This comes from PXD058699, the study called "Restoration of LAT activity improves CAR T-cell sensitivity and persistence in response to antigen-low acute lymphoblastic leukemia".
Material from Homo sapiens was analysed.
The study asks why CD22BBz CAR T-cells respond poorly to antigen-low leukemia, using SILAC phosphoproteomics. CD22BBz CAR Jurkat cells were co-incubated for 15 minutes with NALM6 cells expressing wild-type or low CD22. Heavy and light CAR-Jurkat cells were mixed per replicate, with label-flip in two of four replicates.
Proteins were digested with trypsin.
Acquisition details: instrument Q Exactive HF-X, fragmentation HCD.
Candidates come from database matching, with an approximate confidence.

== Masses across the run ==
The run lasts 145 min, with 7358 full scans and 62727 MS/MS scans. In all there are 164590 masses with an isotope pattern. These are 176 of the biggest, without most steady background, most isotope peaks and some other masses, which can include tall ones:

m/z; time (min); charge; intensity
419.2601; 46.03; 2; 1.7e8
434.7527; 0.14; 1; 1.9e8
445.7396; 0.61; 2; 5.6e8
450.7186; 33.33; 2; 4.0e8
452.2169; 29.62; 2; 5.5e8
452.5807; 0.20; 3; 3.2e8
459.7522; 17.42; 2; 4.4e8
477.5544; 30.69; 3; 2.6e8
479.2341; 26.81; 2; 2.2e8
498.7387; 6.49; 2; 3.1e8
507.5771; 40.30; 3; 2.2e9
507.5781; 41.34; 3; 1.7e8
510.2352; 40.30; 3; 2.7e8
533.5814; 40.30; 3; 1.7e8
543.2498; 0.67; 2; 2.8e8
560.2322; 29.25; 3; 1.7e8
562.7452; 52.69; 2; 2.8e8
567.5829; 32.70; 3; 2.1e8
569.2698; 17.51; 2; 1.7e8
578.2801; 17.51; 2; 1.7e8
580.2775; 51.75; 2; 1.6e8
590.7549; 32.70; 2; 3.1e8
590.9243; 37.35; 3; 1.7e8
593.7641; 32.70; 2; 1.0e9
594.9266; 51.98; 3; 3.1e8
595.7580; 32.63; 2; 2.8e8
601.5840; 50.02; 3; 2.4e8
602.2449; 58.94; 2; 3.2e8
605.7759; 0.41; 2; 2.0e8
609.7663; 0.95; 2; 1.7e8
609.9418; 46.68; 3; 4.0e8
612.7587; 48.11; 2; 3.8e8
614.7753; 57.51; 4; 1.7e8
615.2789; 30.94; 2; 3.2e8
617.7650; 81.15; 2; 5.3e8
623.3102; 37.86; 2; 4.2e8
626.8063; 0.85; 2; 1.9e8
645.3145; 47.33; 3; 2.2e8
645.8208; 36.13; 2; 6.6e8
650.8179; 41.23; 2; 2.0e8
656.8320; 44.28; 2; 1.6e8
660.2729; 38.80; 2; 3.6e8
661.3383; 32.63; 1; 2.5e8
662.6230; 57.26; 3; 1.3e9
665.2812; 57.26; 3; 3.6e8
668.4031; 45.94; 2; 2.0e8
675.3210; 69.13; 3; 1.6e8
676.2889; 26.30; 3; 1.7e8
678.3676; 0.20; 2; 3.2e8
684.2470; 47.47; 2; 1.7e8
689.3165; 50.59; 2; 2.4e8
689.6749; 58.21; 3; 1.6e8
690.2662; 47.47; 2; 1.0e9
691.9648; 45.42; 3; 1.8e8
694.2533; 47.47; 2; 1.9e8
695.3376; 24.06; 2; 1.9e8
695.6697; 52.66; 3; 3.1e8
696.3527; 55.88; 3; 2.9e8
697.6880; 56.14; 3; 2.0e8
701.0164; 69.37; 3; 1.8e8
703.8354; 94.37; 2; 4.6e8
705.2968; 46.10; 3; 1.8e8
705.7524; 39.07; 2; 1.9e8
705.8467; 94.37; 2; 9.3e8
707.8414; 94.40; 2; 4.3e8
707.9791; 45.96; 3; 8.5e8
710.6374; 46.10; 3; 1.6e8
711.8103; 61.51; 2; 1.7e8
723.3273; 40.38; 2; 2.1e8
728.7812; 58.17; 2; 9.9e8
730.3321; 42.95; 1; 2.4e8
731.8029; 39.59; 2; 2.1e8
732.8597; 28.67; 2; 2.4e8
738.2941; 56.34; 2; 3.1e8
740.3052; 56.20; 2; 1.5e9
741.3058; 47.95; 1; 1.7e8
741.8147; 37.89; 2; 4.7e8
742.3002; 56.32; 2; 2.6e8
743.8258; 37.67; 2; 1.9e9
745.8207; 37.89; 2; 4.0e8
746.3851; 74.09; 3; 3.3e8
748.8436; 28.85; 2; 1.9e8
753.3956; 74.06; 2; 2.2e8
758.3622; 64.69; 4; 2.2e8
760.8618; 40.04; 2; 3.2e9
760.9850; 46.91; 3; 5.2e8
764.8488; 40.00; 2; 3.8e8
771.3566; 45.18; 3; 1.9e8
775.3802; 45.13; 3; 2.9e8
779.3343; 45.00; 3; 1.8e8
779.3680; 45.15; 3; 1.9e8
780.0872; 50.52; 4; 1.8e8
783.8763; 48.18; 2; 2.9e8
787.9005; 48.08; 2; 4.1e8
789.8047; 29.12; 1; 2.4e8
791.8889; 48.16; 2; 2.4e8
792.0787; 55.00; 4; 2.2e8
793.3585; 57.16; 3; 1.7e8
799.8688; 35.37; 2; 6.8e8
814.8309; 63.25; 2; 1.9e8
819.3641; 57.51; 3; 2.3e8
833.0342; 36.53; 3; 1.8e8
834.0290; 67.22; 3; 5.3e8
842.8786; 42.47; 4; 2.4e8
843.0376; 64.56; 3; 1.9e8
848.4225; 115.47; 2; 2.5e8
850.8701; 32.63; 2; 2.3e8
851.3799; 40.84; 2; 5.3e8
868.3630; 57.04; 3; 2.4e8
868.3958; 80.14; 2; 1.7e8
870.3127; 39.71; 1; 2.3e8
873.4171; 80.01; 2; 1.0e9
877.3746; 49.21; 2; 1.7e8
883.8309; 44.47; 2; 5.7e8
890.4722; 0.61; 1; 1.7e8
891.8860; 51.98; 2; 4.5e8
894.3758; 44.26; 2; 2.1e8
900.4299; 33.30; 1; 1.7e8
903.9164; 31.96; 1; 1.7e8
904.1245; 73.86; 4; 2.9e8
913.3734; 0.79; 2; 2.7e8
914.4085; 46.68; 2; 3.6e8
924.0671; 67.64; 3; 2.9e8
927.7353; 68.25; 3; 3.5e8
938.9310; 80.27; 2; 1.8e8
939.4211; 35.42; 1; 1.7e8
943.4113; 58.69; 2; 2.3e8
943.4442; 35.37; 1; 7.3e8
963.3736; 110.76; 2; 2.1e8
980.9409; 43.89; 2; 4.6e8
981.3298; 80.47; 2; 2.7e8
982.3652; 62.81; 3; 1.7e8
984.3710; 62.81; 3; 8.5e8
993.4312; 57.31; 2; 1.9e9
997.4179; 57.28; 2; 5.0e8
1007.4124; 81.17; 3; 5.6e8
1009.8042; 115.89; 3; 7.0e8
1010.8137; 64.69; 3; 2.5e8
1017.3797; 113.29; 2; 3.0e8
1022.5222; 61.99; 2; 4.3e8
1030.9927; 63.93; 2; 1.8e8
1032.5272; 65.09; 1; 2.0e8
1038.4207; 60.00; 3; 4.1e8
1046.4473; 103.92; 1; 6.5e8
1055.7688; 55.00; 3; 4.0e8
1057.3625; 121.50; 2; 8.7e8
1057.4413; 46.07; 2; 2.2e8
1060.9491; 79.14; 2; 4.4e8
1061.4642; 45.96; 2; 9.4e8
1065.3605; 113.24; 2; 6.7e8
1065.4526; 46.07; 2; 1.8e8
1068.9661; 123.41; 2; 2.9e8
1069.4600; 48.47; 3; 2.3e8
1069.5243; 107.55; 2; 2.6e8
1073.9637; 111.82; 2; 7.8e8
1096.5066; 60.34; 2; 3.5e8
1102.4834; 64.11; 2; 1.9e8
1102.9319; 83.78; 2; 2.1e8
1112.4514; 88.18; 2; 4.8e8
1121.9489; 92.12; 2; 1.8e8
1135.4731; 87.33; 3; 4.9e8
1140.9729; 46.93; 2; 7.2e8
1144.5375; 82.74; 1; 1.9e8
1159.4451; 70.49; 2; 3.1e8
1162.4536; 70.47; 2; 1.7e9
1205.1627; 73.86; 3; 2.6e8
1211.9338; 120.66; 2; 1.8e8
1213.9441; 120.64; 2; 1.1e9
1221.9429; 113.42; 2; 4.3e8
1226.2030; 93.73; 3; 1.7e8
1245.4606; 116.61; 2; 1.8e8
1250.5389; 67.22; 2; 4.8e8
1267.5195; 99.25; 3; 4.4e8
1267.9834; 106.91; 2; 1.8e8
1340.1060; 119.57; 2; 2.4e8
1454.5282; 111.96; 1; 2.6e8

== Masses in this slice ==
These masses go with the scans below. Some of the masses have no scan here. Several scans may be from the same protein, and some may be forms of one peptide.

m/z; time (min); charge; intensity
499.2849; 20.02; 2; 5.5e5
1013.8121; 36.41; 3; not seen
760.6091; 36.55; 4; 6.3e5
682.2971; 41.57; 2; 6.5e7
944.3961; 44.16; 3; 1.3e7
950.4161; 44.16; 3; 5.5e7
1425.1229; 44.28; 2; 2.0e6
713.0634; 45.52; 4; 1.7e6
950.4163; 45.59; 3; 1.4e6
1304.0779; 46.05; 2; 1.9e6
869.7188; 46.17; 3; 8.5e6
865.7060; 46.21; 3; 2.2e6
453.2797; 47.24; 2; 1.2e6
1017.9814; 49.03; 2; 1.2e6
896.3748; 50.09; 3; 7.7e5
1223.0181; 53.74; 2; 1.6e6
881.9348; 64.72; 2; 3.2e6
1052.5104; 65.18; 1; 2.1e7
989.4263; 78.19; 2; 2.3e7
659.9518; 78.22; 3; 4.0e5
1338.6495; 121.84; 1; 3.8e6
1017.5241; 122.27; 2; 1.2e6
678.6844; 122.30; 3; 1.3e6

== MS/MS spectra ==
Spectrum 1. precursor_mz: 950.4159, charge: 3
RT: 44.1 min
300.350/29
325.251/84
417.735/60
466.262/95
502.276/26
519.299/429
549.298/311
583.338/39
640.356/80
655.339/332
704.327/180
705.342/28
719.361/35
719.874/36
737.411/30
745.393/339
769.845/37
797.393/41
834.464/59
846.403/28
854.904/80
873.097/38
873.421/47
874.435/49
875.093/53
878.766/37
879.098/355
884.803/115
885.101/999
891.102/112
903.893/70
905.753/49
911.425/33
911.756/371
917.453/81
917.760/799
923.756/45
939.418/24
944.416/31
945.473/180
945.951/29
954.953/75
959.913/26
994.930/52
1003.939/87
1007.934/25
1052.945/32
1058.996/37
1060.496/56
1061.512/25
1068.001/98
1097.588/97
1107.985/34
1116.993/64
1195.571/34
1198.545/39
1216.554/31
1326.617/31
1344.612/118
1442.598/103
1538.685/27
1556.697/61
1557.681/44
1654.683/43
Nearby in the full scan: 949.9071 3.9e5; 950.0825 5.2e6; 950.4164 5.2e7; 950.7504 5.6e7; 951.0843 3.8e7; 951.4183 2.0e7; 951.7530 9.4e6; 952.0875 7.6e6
Best candidate: R(+6)R(+6)EEGPPPPS(ph)PDGASS(ph)DAEPEPPSGR(+6) 0.60 / R(+6)R(+6)EEGPPPPS(ph)PDGAS(ph)SDAEPEPPSGR(+6) 0.40
The site of the modification is ambiguous.
Source protein: Structural maintenance of chromosomes protein 4 (SMC4, Q9NTJ3)
Annotated peaks (top candidate):
ion	m/z
b2	325.251
b7^2	417.735
b8^2	466.262
y5-17	502.276
y5	519.299
b10-98^2	549.298
b4	583.338
b5	640.356
b12-98^2	655.339
b12^2	704.327
b14-98^2	719.361
b6	737.411
y7	745.393
b7	834.464
y8	874.435
b17-98^2	903.893
parent-98^3	917.760
b18-98^2	939.418
parent-18^3	944.416
y9	945.473
b19-98^2	1003.939
y20-98^2	1007.934
y10	1060.496
b10-98	1097.588
b21-98^2	1116.993
b10	1195.571
y12-98	1216.554
y14-98	1344.612
y14	1442.598
y16-98	1556.697
y16	1654.683

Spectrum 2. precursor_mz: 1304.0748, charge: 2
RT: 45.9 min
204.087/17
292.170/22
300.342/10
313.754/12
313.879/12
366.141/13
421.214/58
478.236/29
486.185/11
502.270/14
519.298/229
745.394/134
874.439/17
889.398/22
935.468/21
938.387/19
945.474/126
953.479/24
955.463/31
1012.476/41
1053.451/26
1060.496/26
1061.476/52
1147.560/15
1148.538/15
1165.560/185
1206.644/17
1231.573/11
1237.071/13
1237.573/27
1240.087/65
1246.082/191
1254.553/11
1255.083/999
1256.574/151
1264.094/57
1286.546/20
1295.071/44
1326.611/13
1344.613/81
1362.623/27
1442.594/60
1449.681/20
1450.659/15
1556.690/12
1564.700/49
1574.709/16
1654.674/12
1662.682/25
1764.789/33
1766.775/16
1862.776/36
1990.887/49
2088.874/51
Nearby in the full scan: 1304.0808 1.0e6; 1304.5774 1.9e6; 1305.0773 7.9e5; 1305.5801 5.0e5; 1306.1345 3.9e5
Best candidate: R(+6)EEGPPPPSPDGAS(ph)SDAEPEPPSGR(+6) 0.70 / R(+6)EEGPPPPSPDGASS(ph)DAEPEPPSGR(+6) 0.20
The site of the modification is ambiguous.
Source protein: Structural maintenance of chromosomes protein 4 (SMC4, Q9NTJ3)
Annotated peaks (top candidate):
ion	m/z
b2	292.170
b3	421.214
b4	478.236
y5-17	502.270
y5	519.298
y7	745.394
y8	874.439
b9-18	935.468
y9	945.474
b9	953.479
y10	1060.496
b11-18	1147.560
b11-17	1148.538
b11	1165.560
parent-98^2	1255.083
parent-18^2	1295.071
y14-98	1344.613
y14	1442.594
b15-98	1449.681
y16-98	1556.690
b16-98	1564.700
y16	1654.674
b16	1662.682
b18-98	1764.789
b20-98	1990.887

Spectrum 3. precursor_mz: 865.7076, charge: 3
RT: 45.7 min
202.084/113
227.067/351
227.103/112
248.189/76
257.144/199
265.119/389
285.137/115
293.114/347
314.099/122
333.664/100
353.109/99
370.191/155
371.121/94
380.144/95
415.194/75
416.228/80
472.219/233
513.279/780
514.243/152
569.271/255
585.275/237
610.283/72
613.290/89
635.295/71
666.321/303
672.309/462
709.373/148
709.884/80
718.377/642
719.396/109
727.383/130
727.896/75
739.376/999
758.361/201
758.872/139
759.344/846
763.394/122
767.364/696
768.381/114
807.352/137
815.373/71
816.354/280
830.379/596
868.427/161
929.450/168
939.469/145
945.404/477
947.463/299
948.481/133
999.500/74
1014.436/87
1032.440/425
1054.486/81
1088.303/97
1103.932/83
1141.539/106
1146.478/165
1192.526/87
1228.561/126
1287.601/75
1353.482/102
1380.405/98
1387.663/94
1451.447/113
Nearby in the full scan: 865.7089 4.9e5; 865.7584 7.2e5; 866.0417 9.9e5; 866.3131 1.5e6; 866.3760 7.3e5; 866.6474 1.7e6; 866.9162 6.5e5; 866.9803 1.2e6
Best candidate: REEGPPPPS(ph)PDGASSDAEPEPPSGR 0.50 / REEGPPPPSPDGASS(ph)DAEPEPPSGR 0.30 / REEGPPPPSPDGAS(ph)SDAEPEPPSGR 0.15
The site of the modification is ambiguous.
Source protein: Structural maintenance of chromosomes protein 4 (SMC4, Q9NTJ3)
Annotated peaks (top candidate):
ion	m/z
y5^2	257.144
b5^2	285.137
b6^2	333.664
y7^2	370.191
b3	415.194
y4	416.228
b4	472.219
y5	513.279
b5	569.271
b13-98^2	635.295
b6	666.321
y7	739.376
b17-98^2	815.373
y8	868.427
b9-98	929.450
y9	939.469
y10	1054.486
b11-98	1141.539
y23-18^2	1146.478
y12	1228.561

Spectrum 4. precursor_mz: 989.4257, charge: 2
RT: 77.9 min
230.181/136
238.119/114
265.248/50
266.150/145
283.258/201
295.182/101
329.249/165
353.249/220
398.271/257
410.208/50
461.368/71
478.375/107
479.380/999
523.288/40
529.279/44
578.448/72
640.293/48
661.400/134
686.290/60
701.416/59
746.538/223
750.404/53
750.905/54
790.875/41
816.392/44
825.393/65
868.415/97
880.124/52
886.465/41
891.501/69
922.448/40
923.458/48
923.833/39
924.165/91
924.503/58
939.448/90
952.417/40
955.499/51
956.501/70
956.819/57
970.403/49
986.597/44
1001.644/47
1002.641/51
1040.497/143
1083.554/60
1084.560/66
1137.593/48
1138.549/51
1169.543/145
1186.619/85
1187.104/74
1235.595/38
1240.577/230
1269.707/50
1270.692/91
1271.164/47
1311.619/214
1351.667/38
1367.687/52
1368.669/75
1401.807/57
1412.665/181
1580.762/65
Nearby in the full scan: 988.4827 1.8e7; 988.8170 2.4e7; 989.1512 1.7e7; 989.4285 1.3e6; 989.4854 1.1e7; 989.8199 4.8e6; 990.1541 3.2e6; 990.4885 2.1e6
Best candidate: TES(ph)PATAAETASEELDNR(+6) 0.90 / T(ph)ESPATAAETASEELDNR(+6) 0.10
The site of the modification is ambiguous.
Source protein: Structural maintenance of chromosomes protein 4 (SMC4, Q9NTJ3)
Annotated peaks (top candidate):
ion	m/z
y2	295.182
y3	410.208
y4	523.288
b7-98	640.293
y15^2	790.875
y16-98^2	825.393
y7	868.415
y8	939.448
y9	1040.497
y10	1169.543
y11	1240.577
y12	1311.619
y13	1412.665
y15	1580.762

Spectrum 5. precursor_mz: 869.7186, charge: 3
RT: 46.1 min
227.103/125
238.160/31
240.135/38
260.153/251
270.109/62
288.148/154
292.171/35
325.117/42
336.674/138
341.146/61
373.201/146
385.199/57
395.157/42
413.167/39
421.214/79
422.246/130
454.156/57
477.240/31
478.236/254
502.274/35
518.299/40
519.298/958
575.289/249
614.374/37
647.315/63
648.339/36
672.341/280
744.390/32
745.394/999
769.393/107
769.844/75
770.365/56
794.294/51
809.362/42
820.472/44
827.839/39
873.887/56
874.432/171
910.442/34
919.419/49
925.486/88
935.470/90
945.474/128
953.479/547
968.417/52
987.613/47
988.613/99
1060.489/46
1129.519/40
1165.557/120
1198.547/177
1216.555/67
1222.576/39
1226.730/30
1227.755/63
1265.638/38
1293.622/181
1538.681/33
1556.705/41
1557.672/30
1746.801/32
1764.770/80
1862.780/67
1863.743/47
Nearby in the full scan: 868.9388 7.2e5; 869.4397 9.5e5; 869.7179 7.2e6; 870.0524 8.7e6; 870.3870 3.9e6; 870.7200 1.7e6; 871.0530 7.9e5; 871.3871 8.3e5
Best candidate: R(+6)EEGPPPPSPDGASS(ph)DAEPEPPSGR(+6) 0.75 / R(+6)EEGPPPPSPDGAS(ph)SDAEPEPPSGR(+6) 0.20
The site of the modification is ambiguous.
Source protein: Structural maintenance of chromosomes protein 4 (SMC4, Q9NTJ3)
Annotated peaks (top candidate):
ion	m/z
internal EP	227.103
y2	238.160
y5^2	260.153
internal PDG	270.109
b5^2	288.148
b2	292.171
b6^2	336.674
internal PDGA	341.146
y7^2	373.201
b7^2	385.199
internal EEGP	413.167
b3	421.214
y4	422.246
b9^2	477.240
b4	478.236
y5-17	502.274
y5	519.298
b5	575.289
b13^2	647.315
y6	648.339
b6	672.341
y7	745.394
b7	769.393
y16^2	827.839
y8	874.432
y19-98^2	919.419
a9	925.486
b9-18	935.470
y9	945.474
b9	953.479
y11-98	1129.519
b11	1165.557
y12-98	1216.555
b12	1222.576
b13	1293.622
y16-98	1556.705
b18-98	1764.770

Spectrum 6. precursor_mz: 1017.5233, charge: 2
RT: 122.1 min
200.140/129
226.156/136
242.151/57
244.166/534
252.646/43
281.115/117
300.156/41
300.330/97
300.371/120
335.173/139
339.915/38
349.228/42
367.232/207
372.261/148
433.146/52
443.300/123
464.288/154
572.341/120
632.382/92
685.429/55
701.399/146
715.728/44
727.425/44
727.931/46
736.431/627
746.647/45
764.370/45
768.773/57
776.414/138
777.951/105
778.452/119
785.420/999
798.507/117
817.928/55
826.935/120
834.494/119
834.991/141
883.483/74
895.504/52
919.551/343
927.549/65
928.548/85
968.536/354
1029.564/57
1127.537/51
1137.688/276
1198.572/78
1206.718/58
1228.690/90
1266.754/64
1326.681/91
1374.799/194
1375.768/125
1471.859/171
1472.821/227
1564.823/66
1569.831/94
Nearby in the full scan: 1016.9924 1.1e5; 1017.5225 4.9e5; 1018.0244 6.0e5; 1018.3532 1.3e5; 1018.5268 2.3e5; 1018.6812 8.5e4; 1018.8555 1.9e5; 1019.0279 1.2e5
Best candidate: GLLT(ph)PPAS(ph)PLELLEAKPK 0.99
Source protein: Krueppel-like factor 2 (KLF2, Q9Y5W3)
Annotated peaks:
ion	m/z
internal AK	200.140
y2-18	226.156
y2	244.166
b4-98	367.232
y3	372.261
internal PPAS(ph)	433.146
y4	443.300
b5-98	464.288
y5	572.341
b7-98	632.382
y6	685.429
y14-98^2	736.431
y14-18^2	776.414
y14^2	785.420
y7	798.507
y15-98^2	826.935
y16-98^2	883.483
y8	927.549
parent-98^2	968.536
y10	1137.688
y11-98	1206.718
y13-98	1374.799
y14-98	1471.859
y14	1569.831

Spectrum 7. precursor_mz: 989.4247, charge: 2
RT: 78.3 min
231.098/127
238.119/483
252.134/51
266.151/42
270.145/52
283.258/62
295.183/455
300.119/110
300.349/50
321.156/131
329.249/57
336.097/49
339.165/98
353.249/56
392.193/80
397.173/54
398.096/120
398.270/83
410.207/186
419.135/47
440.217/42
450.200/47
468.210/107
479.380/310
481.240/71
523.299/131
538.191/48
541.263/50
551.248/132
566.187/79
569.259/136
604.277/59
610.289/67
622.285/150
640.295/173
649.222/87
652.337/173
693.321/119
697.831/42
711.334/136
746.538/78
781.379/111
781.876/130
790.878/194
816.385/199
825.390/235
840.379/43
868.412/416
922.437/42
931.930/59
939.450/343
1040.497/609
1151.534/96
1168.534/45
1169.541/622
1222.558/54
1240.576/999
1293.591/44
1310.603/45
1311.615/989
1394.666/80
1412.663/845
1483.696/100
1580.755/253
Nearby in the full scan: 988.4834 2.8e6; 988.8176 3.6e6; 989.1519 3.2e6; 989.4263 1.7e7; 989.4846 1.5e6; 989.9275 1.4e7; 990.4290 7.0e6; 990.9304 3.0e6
Same precursor as scan 4 and at about the same time. Recurring here: that scan's y8, y9, y10, y11, y12, y13, y15 and y15^2.
Best candidate: TES(ph)PATAAETASEELDNR(+6) 0.99
Source protein: Structural maintenance of chromosomes protein 4 (SMC4, Q9NTJ3)
Annotated peaks:
ion	m/z
b2	231.098
internal PAT-18	252.134
internal PAT	270.145
y2	295.183
b3-98	300.119
internal S(ph)PA	336.097
b4-98	397.173
b3	398.096
y3	410.207
b5-98	468.210
y4	523.299
a5	538.191
internal PATAAE	541.263
b5	566.187
b6-98	569.259
b7-98	640.295
b6-18	649.222
y5	652.337
y13-18^2	697.831
b8-98	711.334
y6	781.379
y15-18^2	781.876
y15^2	790.878
y16-98^2	825.390
b9-98	840.379
y7	868.412
y8	939.450
y9	1040.497
y10-18	1151.534
y10	1169.541
y11-18	1222.558
y11	1240.576
y12	1311.615
y13	1412.663
y14	1483.696
y15	1580.755

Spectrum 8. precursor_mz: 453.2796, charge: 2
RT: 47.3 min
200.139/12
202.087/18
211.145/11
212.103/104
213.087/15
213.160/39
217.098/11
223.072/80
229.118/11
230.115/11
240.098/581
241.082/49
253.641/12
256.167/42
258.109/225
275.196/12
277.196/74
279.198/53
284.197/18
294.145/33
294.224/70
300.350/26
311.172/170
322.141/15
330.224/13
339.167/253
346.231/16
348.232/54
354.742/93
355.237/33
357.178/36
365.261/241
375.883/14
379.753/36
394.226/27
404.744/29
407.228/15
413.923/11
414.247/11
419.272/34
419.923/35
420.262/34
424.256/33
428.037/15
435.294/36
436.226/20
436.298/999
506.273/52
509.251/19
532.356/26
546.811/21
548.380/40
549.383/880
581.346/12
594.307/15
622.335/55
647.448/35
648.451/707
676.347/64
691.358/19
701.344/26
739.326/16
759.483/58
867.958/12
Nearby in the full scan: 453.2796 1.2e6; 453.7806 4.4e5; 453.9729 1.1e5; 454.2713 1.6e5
Best candidate: EQVIAALR(+6) 0.99
Source protein: UV excision repair protein RAD23 homolog B (RAD23B, P54727)
Annotated peaks:
ion	m/z
internal VI	213.160
a2	230.115
b2-18	240.098
b2-17	241.082
internal IAA	256.167
b2	258.109
y5^2	275.196
y2-17	277.196
internal VIA	284.197
y2	294.224
b3-18	339.167
y3-17	348.232
internal VIAA	355.237
b3	357.178
y3	365.261
y4-17	419.272
y4	436.298
y5-17	532.356
y5	549.383
y6	648.451
y7-17	759.483

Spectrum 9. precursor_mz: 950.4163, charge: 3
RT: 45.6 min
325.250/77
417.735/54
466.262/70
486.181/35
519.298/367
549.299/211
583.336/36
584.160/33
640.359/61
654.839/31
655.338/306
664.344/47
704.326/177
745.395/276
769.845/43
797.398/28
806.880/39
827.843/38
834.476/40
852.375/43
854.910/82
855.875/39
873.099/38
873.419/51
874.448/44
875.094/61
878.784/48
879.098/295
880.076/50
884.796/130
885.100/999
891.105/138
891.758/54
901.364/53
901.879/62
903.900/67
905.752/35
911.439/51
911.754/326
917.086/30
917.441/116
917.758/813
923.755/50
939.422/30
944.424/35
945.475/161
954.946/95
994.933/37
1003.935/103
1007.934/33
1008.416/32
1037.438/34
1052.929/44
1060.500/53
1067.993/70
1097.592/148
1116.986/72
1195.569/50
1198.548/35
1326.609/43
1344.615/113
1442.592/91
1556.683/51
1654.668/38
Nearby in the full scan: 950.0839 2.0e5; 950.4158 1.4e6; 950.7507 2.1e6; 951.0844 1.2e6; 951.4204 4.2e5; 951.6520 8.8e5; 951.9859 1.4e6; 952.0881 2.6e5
Best candidate: R(+6)R(+6)EEGPPPPS(ph)PDGASS(ph)DAEPEPPSGR(+6) 0.60 / R(+6)R(+6)EEGPPPPS(ph)PDGAS(ph)SDAEPEPPSGR(+6) 0.40
The site of the modification is ambiguous.
Source protein: Structural maintenance of chromosomes protein 4 (SMC4, Q9NTJ3)
Annotated peaks (top candidate):
ion	m/z
b2	325.250
b7^2	417.735
b8^2	466.262
y5	519.298
b10-98^2	549.299
b4	583.336
b5	640.359
b12-98^2	655.338
b12^2	704.326
y7	745.395
y16^2	827.843
b17-98^2	903.900
parent-98^3	917.758
b18-98^2	939.422
y9	945.475
b19-98^2	1003.935
y20-98^2	1007.934
b19^2	1052.929
y10	1060.500
b10-98	1097.592
b21-98^2	1116.986
b10	1195.569
y14-98	1344.615
y14	1442.592
y16-98	1556.683
y16	1654.668

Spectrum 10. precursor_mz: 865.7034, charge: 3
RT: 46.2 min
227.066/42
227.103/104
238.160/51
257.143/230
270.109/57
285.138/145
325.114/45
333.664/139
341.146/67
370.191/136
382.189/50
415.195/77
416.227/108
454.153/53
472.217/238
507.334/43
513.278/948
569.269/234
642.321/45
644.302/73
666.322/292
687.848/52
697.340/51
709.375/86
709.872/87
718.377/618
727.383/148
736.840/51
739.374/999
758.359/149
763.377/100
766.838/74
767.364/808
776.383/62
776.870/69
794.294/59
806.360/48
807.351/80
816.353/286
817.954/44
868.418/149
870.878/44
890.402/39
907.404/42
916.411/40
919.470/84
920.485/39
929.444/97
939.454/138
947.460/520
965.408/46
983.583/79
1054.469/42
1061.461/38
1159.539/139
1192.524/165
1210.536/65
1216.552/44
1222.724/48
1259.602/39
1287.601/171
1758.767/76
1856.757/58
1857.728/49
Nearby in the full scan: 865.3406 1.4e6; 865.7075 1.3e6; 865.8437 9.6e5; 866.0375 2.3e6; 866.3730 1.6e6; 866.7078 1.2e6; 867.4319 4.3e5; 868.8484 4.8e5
Best candidate: REEGPPPPSPDGASS(ph)DAEPEPPSGR 0.70 / REEGPPPPSPDGAS(ph)SDAEPEPPSGR 0.30
The site of the modification is ambiguous.
Source protein: Structural maintenance of chromosomes protein 4 (SMC4, Q9NTJ3)
Annotated peaks (top candidate):
ion	m/z
internal EP	227.103
y5^2	257.143
internal PDG	270.109
b5^2	285.138
b6^2	333.664
internal PDGA	341.146
y7^2	370.191
b7^2	382.189
b3	415.195
y4	416.227
b4	472.217
y5	513.278
b5	569.269
y6	642.321
b13^2	644.302
b6	666.322
y7	739.374
b7	763.377
y8	868.418
y19-98^2	916.411
a9	919.470
b9-18	929.444
y9	939.454
b9	947.460
b11	1159.539
y12-98	1210.536
b12	1216.552
a13	1259.602
b13	1287.601
b18-98	1758.767

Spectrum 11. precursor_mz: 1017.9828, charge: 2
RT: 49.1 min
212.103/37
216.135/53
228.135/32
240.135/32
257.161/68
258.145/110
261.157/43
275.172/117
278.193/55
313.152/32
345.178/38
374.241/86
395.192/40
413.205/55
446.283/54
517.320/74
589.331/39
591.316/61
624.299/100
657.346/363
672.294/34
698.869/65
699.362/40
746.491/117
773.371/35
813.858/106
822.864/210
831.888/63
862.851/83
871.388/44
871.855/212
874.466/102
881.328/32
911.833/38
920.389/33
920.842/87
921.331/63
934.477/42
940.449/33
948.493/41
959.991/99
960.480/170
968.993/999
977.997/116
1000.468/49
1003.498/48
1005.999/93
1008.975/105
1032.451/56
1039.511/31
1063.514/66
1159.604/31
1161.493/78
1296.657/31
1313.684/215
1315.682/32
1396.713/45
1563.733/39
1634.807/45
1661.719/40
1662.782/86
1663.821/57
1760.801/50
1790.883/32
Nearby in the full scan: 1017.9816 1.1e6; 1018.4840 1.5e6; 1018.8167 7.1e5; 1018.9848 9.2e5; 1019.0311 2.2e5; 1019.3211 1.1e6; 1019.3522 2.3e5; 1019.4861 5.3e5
Best candidate: (pyro)-QSLTQT(ph)PGREPSTSQVQK 0.99
Source protein: Rho GTPase-activating protein 19 (ARHGAP19, Q14CB8)
Annotated peaks:
ion	m/z
internal QV	228.135
y2-18	257.161
y2-17	258.145
y2	275.172
y3	374.241
b4-18	395.192
b4	413.205
y5	589.331
b6-98	624.299
y12^2	657.346
y13-98^2	698.869
y8	874.466
b9-98	934.477
parent-98^2	968.993
y9	1003.498
parent-18^2	1008.975
b9	1032.451
b10-98	1063.514
y10	1159.604
b10	1161.493
y12-17	1296.657
y12	1313.684
y13-98	1396.713
b15-98	1563.733
b15	1661.719
b16	1760.801
b17-98	1790.883

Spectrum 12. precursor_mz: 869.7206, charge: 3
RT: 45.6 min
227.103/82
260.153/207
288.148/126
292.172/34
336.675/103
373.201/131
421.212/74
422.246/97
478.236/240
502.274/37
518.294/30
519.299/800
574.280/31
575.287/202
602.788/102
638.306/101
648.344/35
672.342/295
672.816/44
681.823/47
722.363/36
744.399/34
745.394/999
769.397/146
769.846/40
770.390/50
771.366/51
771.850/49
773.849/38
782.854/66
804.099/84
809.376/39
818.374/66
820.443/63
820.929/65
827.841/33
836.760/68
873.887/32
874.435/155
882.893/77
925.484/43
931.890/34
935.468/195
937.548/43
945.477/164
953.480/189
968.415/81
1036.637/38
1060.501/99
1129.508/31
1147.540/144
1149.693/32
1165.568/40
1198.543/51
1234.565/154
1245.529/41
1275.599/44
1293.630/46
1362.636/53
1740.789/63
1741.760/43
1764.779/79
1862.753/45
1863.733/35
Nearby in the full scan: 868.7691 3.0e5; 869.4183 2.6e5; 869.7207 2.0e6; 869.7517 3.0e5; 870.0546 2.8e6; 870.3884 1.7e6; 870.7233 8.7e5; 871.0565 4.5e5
Best candidate: R(+6)EEGPPPPS(ph)PDGASSDAEPEPPSGR(+6) 0.90 / R(+6)EEGPPPPSPDGAS(ph)SDAEPEPPSGR(+6) 0.10
The site of the modification is ambiguous.
Source protein: Structural maintenance of chromosomes protein 4 (SMC4, Q9NTJ3)
Annotated peaks (top candidate):
ion	m/z
internal EP	227.103
y5^2	260.153
b5^2	288.148
b2	292.172
b6^2	336.675
y7^2	373.201
b3	421.212
y4	422.246
b4	478.236
y5-17	502.274
y5	519.299
b5	575.287
b12-98^2	602.788
b13-98^2	638.306
y6	648.344
b6	672.342
y14-18^2	672.816
y14^2	681.823
y7	745.394
b7	769.397
b16-98^2	782.854
b17-98^2	818.374
y8	874.435
b18-98^2	882.893
b18^2	931.890
b9-98	935.468
y9	945.477
y19^2	968.415
y10	1060.501
y11	1147.540
y12	1234.565
b11	1245.529
b13-98	1275.599
y14	1362.636
y18-98	1740.789
b18-98	1764.779
b18	1862.753

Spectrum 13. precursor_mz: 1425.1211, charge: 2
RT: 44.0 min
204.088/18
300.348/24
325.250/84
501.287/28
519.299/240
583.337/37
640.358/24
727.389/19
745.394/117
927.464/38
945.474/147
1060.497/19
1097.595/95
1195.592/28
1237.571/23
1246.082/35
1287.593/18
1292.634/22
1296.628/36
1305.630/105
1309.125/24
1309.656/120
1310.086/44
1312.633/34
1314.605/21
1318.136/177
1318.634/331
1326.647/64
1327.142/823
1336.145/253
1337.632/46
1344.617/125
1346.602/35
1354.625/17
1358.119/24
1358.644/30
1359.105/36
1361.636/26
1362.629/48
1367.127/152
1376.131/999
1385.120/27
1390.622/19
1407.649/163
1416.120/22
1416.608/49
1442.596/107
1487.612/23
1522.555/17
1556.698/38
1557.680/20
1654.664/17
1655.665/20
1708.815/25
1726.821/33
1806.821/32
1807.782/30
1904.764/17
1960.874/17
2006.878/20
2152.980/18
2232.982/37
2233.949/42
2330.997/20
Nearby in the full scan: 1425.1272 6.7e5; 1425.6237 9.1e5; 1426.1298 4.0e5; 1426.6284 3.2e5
Relative to scan 12, the neutral mass is about 242.09 Da heavier. The peaks in common include that scan's y5, y7, y9 and y10.
Best candidate: R(+6)R(+6)EEGPPPPS(ph)PDGASS(ph)DAEPEPPSGR(+6) 0.55 / R(+6)R(+6)EEGPPPPS(ph)PDGAS(ph)SDAEPEPPSGR(+6) 0.35
The site of the modification is ambiguous.
Source protein: Structural maintenance of chromosomes protein 4 (SMC4, Q9NTJ3)
Annotated peaks (top candidate):
ion	m/z
b2	325.250
y5-18	501.287
y5	519.299
b4	583.337
b5	640.358
y7-18	727.389
y7	745.394
y9-18	927.464
y9	945.474
y10	1060.497
b10-98	1097.595
y13-98	1287.593
b11	1292.634
y14-98	1344.617
parent-98^2	1376.131
b12-17	1390.622
b12	1407.649
parent-18^2	1416.120
parent-17^2	1416.608
y14	1442.596
y16-98	1556.698
y16	1654.664
y16 isotope	1655.665
b17	1904.764
b19-98	2006.878
b21-98	2232.982

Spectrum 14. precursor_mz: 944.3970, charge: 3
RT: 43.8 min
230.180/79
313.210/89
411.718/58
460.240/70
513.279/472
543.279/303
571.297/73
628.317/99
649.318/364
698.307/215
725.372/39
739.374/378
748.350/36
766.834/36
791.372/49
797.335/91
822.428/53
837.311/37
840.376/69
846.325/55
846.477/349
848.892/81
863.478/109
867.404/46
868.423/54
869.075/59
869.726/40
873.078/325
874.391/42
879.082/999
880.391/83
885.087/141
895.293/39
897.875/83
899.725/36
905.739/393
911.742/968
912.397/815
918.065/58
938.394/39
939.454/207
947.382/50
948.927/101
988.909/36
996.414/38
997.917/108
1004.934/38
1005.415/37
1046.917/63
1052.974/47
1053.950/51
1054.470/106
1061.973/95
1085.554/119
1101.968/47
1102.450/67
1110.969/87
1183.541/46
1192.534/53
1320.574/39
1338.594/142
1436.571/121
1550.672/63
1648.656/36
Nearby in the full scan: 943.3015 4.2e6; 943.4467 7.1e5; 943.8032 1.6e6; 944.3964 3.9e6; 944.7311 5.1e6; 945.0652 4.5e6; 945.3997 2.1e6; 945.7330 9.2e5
Best candidate: RREEGPPPPS(ph)PDGASS(ph)DAEPEPPSGR 0.65 / RREEGPPPPS(ph)PDGAS(ph)SDAEPEPPSGR 0.35
The site of the modification is ambiguous.
Source protein: Structural maintenance of chromosomes protein 4 (SMC4, Q9NTJ3)
Annotated peaks (top candidate):
ion	m/z
b2	313.210
b7^2	411.718
b8^2	460.240
y5	513.279
b10-98^2	543.279
b4	571.297
b5	628.317
b12-98^2	649.318
b12^2	698.307
b6	725.372
y7	739.374
b15-17^2	797.335
b7	822.428
y8	868.423
b17-98^2	897.875
parent-98^3	911.742
parent-18^3	938.394
y9	939.454
b19-98^2	997.917
b19^2	1046.917
y10	1054.470
b10-98	1085.554
y21^2	1102.450
b21-98^2	1110.969
b10	1183.541
y14-98	1338.594
y14	1436.571
y16-98	1550.672
y16	1648.656

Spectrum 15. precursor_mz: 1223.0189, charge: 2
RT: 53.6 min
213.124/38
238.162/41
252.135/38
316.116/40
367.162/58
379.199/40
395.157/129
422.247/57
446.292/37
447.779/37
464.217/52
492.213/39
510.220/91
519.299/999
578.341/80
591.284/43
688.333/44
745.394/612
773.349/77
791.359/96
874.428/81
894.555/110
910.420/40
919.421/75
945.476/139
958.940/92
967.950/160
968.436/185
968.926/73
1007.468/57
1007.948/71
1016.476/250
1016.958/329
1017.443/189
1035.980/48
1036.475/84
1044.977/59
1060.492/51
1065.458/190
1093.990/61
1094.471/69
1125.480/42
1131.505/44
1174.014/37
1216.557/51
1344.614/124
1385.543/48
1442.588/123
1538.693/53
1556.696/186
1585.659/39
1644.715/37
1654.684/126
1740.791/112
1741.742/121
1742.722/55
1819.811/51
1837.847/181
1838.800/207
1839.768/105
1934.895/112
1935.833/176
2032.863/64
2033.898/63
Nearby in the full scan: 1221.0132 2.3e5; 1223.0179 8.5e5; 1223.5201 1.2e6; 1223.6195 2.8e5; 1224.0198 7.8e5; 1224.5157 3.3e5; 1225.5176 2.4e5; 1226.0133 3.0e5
Against scan 12, this peptide measures about 162.12 Da lighter. Shared peaks include that scan's y4, y5, y7, y8, y9 and y10. Moved by the same mass: scan 12's b4 to 316.116 (b3 here), b6 to 510.220 (b5 here).
Best candidate: EEGPPPPSPDGASS(ph)DAEPEPPSGR(+6) 0.60 / EEGPPPPSPDGAS(ph)SDAEPEPPSGR(+6) 0.40
The site of the modification is ambiguous.
Source protein: Structural maintenance of chromosomes protein 4 (SMC4, Q9NTJ3)
Annotated peaks (top candidate):
ion	m/z
y2	238.162
internal GPP	252.135
b3	316.116
internal PPPS	379.199
b4-18	395.157
y4	422.247
b5-18	492.213
b5	510.220
y5	519.299
y7	745.394
b8-18	773.349
b8	791.359
y8	874.428
y19-98^2	919.421
y9	945.476
y20-98^2	967.950
y20-18^2	1007.948
y21-98^2	1016.476
y22-98^2	1044.977
y10	1060.492
y21^2	1065.458
y22^2	1093.990
b12	1131.505
parent-98^2	1174.014
y12-98	1216.557
y14-98	1344.614
b14	1385.543
y14	1442.588
y16-98	1556.696
y16	1654.684
y18-98	1740.791
y19-98	1837.847
y20-98	1934.895
y19	1935.833
y20	2032.863

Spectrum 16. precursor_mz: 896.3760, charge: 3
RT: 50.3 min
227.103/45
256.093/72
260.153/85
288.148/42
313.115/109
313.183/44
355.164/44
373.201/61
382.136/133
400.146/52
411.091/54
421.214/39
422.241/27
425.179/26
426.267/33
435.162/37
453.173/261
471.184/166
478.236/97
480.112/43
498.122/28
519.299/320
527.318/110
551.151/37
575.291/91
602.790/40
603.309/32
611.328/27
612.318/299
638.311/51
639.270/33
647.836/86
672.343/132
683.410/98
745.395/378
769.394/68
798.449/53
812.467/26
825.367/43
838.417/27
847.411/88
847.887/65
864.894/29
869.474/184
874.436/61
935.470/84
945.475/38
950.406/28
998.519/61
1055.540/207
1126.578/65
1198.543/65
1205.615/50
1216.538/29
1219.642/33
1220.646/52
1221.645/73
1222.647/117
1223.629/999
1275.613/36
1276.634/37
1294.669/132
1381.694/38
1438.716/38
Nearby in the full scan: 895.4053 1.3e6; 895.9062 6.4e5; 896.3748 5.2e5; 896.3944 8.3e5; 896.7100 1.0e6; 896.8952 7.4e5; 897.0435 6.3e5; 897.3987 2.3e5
Against scan 12, this peptide measures about 79.97 Da heavier. Shared peaks include scan 12's b6, b7, y5, y5^2, y7, y7^2, y8 and y9.
Best candidate: R(+6)EEGPPPPS(ph)PDGASS(ph)DAEPEPPSGR(+6) 0.65 / R(+6)EEGPPPPS(ph)PDGAS(ph)SDAEPEPPSGR(+6) 0.30
The site of the modification is ambiguous.
Source protein: Structural maintenance of chromosomes protein 4 (SMC4, Q9NTJ3)
Annotated peaks (top candidate):
ion	m/z
y5^2	260.153
b5^2	288.148
y7^2	373.201
b3	421.214
b4	478.236
y5	519.299
b5	575.291
b12-98^2	602.790
b13-98^2	638.311
b6	672.343
y7	745.395
b7	769.394
y8	874.436
b9-98	935.470
y9	945.475
b13-98	1275.613

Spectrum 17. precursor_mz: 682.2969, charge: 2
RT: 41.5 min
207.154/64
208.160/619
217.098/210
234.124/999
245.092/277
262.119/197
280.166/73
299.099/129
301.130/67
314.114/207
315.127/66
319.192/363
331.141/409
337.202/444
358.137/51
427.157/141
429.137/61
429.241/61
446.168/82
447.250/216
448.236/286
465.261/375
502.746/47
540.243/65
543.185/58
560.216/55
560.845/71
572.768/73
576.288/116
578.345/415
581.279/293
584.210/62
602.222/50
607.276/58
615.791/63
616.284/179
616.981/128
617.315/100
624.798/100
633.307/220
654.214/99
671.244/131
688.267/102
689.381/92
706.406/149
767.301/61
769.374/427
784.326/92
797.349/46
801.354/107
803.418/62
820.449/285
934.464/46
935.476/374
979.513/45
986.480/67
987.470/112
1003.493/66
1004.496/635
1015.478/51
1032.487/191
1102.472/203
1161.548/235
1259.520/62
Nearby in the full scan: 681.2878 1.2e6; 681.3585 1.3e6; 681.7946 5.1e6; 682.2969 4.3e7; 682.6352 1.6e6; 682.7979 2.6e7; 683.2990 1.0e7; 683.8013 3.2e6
Best candidate: NFS(ph)DNQLQEGK(+4) 0.99
Source protein: Transgelin-2 (TAGLN2, P37802)
Annotated peaks:
ion	m/z
y2	208.160
a2	234.124
b2-17	245.092
b2	262.119
y3-18	319.192
b3-98	331.141
y3	337.202
internal DNQ	358.137
b4-98	446.168
y4-18	447.250
y4-17	448.236
y4	465.261
b5-98	560.216
y10-98^2	576.288
y5	578.345
parent-98^2	633.307
b6-98	688.267
y6-17	689.381
y6	706.406
b7-98	801.354
y7-17	803.418
y7	820.449
y8	935.476
y9-98	1004.496
y9	1102.472

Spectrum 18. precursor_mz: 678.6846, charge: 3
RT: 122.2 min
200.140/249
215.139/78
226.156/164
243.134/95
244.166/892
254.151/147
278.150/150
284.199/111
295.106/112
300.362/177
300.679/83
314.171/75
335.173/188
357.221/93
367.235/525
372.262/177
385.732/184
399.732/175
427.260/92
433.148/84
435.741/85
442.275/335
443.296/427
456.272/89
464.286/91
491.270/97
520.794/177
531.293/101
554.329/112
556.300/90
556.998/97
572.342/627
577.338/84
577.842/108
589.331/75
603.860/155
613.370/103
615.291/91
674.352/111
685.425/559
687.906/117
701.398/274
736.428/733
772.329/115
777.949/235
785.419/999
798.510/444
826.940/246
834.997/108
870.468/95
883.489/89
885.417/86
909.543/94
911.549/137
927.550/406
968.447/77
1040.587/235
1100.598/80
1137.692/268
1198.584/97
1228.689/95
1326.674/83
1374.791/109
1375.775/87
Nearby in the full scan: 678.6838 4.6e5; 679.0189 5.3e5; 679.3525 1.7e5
Same neutral mass as scan 6, in a different charge state and at about the same time. Shared peaks include that scan's y3, y4, y5, y6, y7, y8, y10 and y14^2.
Best candidate: GLLT(ph)PPAS(ph)PLELLEAKPK 0.99
Source protein: Krueppel-like factor 2 (KLF2, Q9Y5W3)
Annotated peaks:
ion	m/z
internal AK	200.140
internal LE-28	215.139
y2-18	226.156
internal LE	243.134
y2	244.166
b3	284.199
internal LT(ph)	295.106
internal LEA	314.171
b4-98	367.235
y3	372.262
internal LLEA	427.260
internal PPAS(ph)	433.148
y4	443.296
y5-18	554.329
y5	572.342
y11-98^2	603.860
y6	685.425
y13-98^2	687.906
y14-98^2	736.428
y14^2	785.419
y7	798.510
y15-98^2	826.940
y16-98^2	883.489
y8-18	909.543
y8	927.550
y10	1137.692
y13-98	1374.791

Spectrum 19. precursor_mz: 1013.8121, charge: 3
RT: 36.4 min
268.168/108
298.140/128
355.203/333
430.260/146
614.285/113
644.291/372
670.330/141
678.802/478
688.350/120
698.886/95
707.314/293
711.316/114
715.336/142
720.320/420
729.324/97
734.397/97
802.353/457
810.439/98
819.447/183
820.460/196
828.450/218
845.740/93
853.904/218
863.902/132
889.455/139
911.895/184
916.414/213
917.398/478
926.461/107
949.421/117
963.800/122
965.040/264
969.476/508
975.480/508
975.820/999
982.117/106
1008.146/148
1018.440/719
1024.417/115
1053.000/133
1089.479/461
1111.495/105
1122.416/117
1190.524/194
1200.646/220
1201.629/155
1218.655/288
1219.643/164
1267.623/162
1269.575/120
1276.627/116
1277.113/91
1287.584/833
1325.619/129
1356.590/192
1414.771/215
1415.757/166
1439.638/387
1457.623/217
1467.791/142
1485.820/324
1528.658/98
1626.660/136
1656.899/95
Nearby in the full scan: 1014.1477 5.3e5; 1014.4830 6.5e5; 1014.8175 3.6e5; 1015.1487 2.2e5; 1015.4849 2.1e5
Best candidate: QEK(+4)PAEK(+4)PAETPVATS(ph)PTATDSTSGDSSR(+6) 0.90
Source protein: UV excision repair protein RAD23 homolog B (RAD23B, P54727)
Annotated peaks:
ion	m/z
y2	268.168
internal PAE	298.140
y3	355.203
internal EK(+4)PA	430.260
y6	614.285
y13^2	644.291
b6-17	670.330
y14-98^2	678.802
b13-17^2	698.886
y7	715.336
y15-98^2	729.324
b14-17^2	734.397
y8	802.353
y18^2	911.895
y9	917.398
parent-17^3	1008.146
y10	1018.440
y11	1089.479
y12	1190.524
b11-17	1200.646
y13-18	1269.575
b25-17^2	1277.113
y13	1287.584
y26^2	1325.619
y14-98	1356.590
b14-17	1467.791
y16	1626.660

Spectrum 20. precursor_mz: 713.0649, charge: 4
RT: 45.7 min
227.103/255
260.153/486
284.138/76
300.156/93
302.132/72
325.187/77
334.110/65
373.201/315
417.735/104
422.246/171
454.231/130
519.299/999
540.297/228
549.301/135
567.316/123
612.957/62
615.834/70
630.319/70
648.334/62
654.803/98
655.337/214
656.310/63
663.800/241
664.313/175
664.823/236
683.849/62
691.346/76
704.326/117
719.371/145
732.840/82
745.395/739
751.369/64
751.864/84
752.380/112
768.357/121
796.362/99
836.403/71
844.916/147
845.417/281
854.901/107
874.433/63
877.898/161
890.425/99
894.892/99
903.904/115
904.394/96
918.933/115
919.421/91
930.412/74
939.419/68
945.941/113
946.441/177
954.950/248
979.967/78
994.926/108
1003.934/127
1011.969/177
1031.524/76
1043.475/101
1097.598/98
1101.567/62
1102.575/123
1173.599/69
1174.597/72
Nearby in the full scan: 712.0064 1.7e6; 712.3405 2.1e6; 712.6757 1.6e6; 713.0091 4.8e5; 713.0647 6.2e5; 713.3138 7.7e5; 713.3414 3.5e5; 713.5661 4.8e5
Best candidate: R(+6)R(+6)EEGPPPPS(ph)PDGAS(ph)SDAEPEPPSGR(+6) 0.45 / R(+6)R(+6)EEGPPPPS(ph)PDGASS(ph)DAEPEPPSGR(+6) 0.45
The site of the modification is ambiguous.
Source protein: Structural maintenance of chromosomes protein 4 (SMC4, Q9NTJ3)
Annotated peaks (top candidate):
ion	m/z
internal EP	227.103
y5^2	260.153
y7^2	373.201
b7^2	417.735
y4	422.246
y5	519.299
b10-98^2	549.301
b12-98^2	655.337
b13-98^2	683.849
b12^2	704.326
b14-98^2	719.371
b13^2	732.840
y7	745.395
b14^2	768.357
y8	874.433
b17-98^2	903.904
b18-98^2	939.419
b19-98^2	1003.934
y10-17	1043.475
b10-98	1097.598

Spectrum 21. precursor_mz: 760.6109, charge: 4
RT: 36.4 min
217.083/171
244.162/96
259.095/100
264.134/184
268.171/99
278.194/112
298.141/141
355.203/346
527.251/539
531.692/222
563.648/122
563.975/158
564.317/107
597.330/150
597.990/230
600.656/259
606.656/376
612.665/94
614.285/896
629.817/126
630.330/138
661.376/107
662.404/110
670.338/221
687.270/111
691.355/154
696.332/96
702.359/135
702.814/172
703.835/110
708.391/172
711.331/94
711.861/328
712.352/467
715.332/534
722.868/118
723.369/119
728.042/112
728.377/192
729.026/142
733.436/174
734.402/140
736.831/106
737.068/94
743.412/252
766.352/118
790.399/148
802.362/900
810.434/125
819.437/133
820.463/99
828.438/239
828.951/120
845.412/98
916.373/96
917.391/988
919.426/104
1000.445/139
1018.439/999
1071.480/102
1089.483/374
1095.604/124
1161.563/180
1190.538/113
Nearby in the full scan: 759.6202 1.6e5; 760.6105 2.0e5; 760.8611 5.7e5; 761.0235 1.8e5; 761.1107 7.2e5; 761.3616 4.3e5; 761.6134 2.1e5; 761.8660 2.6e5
Best candidate: QEK(+4)PAEK(+4)PAETPVATS(ph)PTATDSTSGDSSR(+6) 0.40 / QEK(+4)PAEK(+4)PAET(ph)PVATSPTATDSTSGDSSR(+6) 0.40 / QEK(+4)PAEK(+4)PAETPVAT(ph)SPTATDSTSGDSSR(+6) 0.05
The site of the modification is ambiguous.
Source protein: UV excision repair protein RAD23 homolog B (RAD23B, P54727)
Annotated peaks (top candidate):
ion	m/z
internal TD	217.083
y5^2	264.134
y2	268.171
internal PAE	298.141
y3	355.203
y5	527.251
y6	614.285
b6-17	670.338
y7	715.332
b14-17^2	734.402
y8	802.362
y9	917.391
y10	1018.439
y11-18	1071.480
y11	1089.483
y12	1190.538

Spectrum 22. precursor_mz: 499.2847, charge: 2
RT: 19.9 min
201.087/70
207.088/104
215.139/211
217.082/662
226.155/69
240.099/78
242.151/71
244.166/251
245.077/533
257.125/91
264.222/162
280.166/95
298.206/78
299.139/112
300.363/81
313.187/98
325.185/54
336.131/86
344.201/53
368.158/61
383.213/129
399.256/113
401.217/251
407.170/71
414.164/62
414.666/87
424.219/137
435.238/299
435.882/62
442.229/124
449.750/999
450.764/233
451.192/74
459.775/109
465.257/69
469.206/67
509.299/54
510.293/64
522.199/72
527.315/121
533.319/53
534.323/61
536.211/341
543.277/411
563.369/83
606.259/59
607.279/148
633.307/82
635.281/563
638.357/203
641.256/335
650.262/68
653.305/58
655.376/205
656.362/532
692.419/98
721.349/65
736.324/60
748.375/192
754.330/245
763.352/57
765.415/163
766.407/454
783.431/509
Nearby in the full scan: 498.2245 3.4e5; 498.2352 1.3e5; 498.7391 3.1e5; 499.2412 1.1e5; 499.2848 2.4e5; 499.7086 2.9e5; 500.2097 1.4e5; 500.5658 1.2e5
Best candidate: TLQQQTFK(+4) 0.99
Source protein: UV excision repair protein RAD23 homolog B (RAD23B, P54727) (or a close relative)
Annotated peaks:
ion	m/z
b2	215.139
y2	298.206
b3-18	325.185
y6-18^2	383.213
y3	399.256
y4-18	509.299
y4-17	510.293
y4	527.315
y5	655.376
y6-18	765.415
y6-17	766.407
y6	783.431

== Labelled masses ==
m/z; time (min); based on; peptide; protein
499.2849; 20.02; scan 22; TLQQQTFK(+4); RAD23B (or a close relative)
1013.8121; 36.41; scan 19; QEK(+4)PAEK(+4)PAETPVATS(ph)PTATDSTSGDSSR(+6); RAD23B
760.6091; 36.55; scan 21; QEK(+4)PAEK(+4)PAETPVATS(ph)PTATDSTSGDSSR(+6) (site uncertain); RAD23B
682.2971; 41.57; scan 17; NFS(ph)DNQLQEGK(+4); TAGLN2
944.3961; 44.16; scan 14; RREEGPPPPS(ph)PDGASS(ph)DAEPEPPSGR (site uncertain); SMC4
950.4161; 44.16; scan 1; R(+6)R(+6)EEGPPPPS(ph)PDGASS(ph)DAEPEPPSGR(+6) (site uncertain); SMC4
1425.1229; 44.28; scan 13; R(+6)R(+6)EEGPPPPS(ph)PDGASS(ph)DAEPEPPSGR(+6) (site uncertain); SMC4
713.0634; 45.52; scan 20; R(+6)R(+6)EEGPPPPS(ph)PDGAS(ph)SDAEPEPPSGR(+6) (site uncertain); SMC4
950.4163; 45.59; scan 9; R(+6)R(+6)EEGPPPPS(ph)PDGASS(ph)DAEPEPPSGR(+6) (site uncertain); SMC4
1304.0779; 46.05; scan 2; R(+6)EEGPPPPSPDGAS(ph)SDAEPEPPSGR(+6) (site uncertain); SMC4
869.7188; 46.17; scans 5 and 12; R(+6)EEGPPPPS(ph)PDGASSDAEPEPPSGR(+6) (site uncertain); SMC4
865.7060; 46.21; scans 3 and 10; REEGPPPPSPDGASS(ph)DAEPEPPSGR (site uncertain); SMC4
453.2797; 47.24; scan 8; EQVIAALR(+6); RAD23B
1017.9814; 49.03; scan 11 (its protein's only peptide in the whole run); (pyro)-QSLTQT(ph)PGREPSTSQVQK; ARHGAP19 (rests on one peptide)
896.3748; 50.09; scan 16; R(+6)EEGPPPPS(ph)PDGASS(ph)DAEPEPPSGR(+6) (site uncertain); SMC4
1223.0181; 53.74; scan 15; EEGPPPPSPDGASS(ph)DAEPEPPSGR(+6) (site uncertain); SMC4
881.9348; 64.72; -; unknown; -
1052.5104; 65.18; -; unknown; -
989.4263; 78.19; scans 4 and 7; TES(ph)PATAAETASEELDNR(+6); SMC4
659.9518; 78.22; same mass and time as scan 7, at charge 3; TES(ph)PATAAETASEELDNR(+6); SMC4
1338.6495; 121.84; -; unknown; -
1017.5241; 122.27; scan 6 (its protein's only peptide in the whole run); GLLT(ph)PPAS(ph)PLELLEAKPK; KLF2 (rests on one peptide)
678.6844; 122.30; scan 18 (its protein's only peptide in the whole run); GLLT(ph)PPAS(ph)PLELLEAKPK; KLF2 (rests on one peptide)

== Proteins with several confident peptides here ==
- Scans 1, 2, 3, 4, 5, 7, 9, 10, 12, 13, 14, 15, 16 and 20: 4 peptides of Structural maintenance of chromosomes protein 4 (SMC4, Q9NTJ3). These scans cover residues 13-56 of its 1288 residues.
- Scans 8, 19, 21 and 22: 3 peptides of UV excision repair protein RAD23 homolog B (RAD23B, P54727). These scans cover residues 7-14, 145-173 and 205-212 of its 409 residues. 1 of the peptides could also come from a close relative.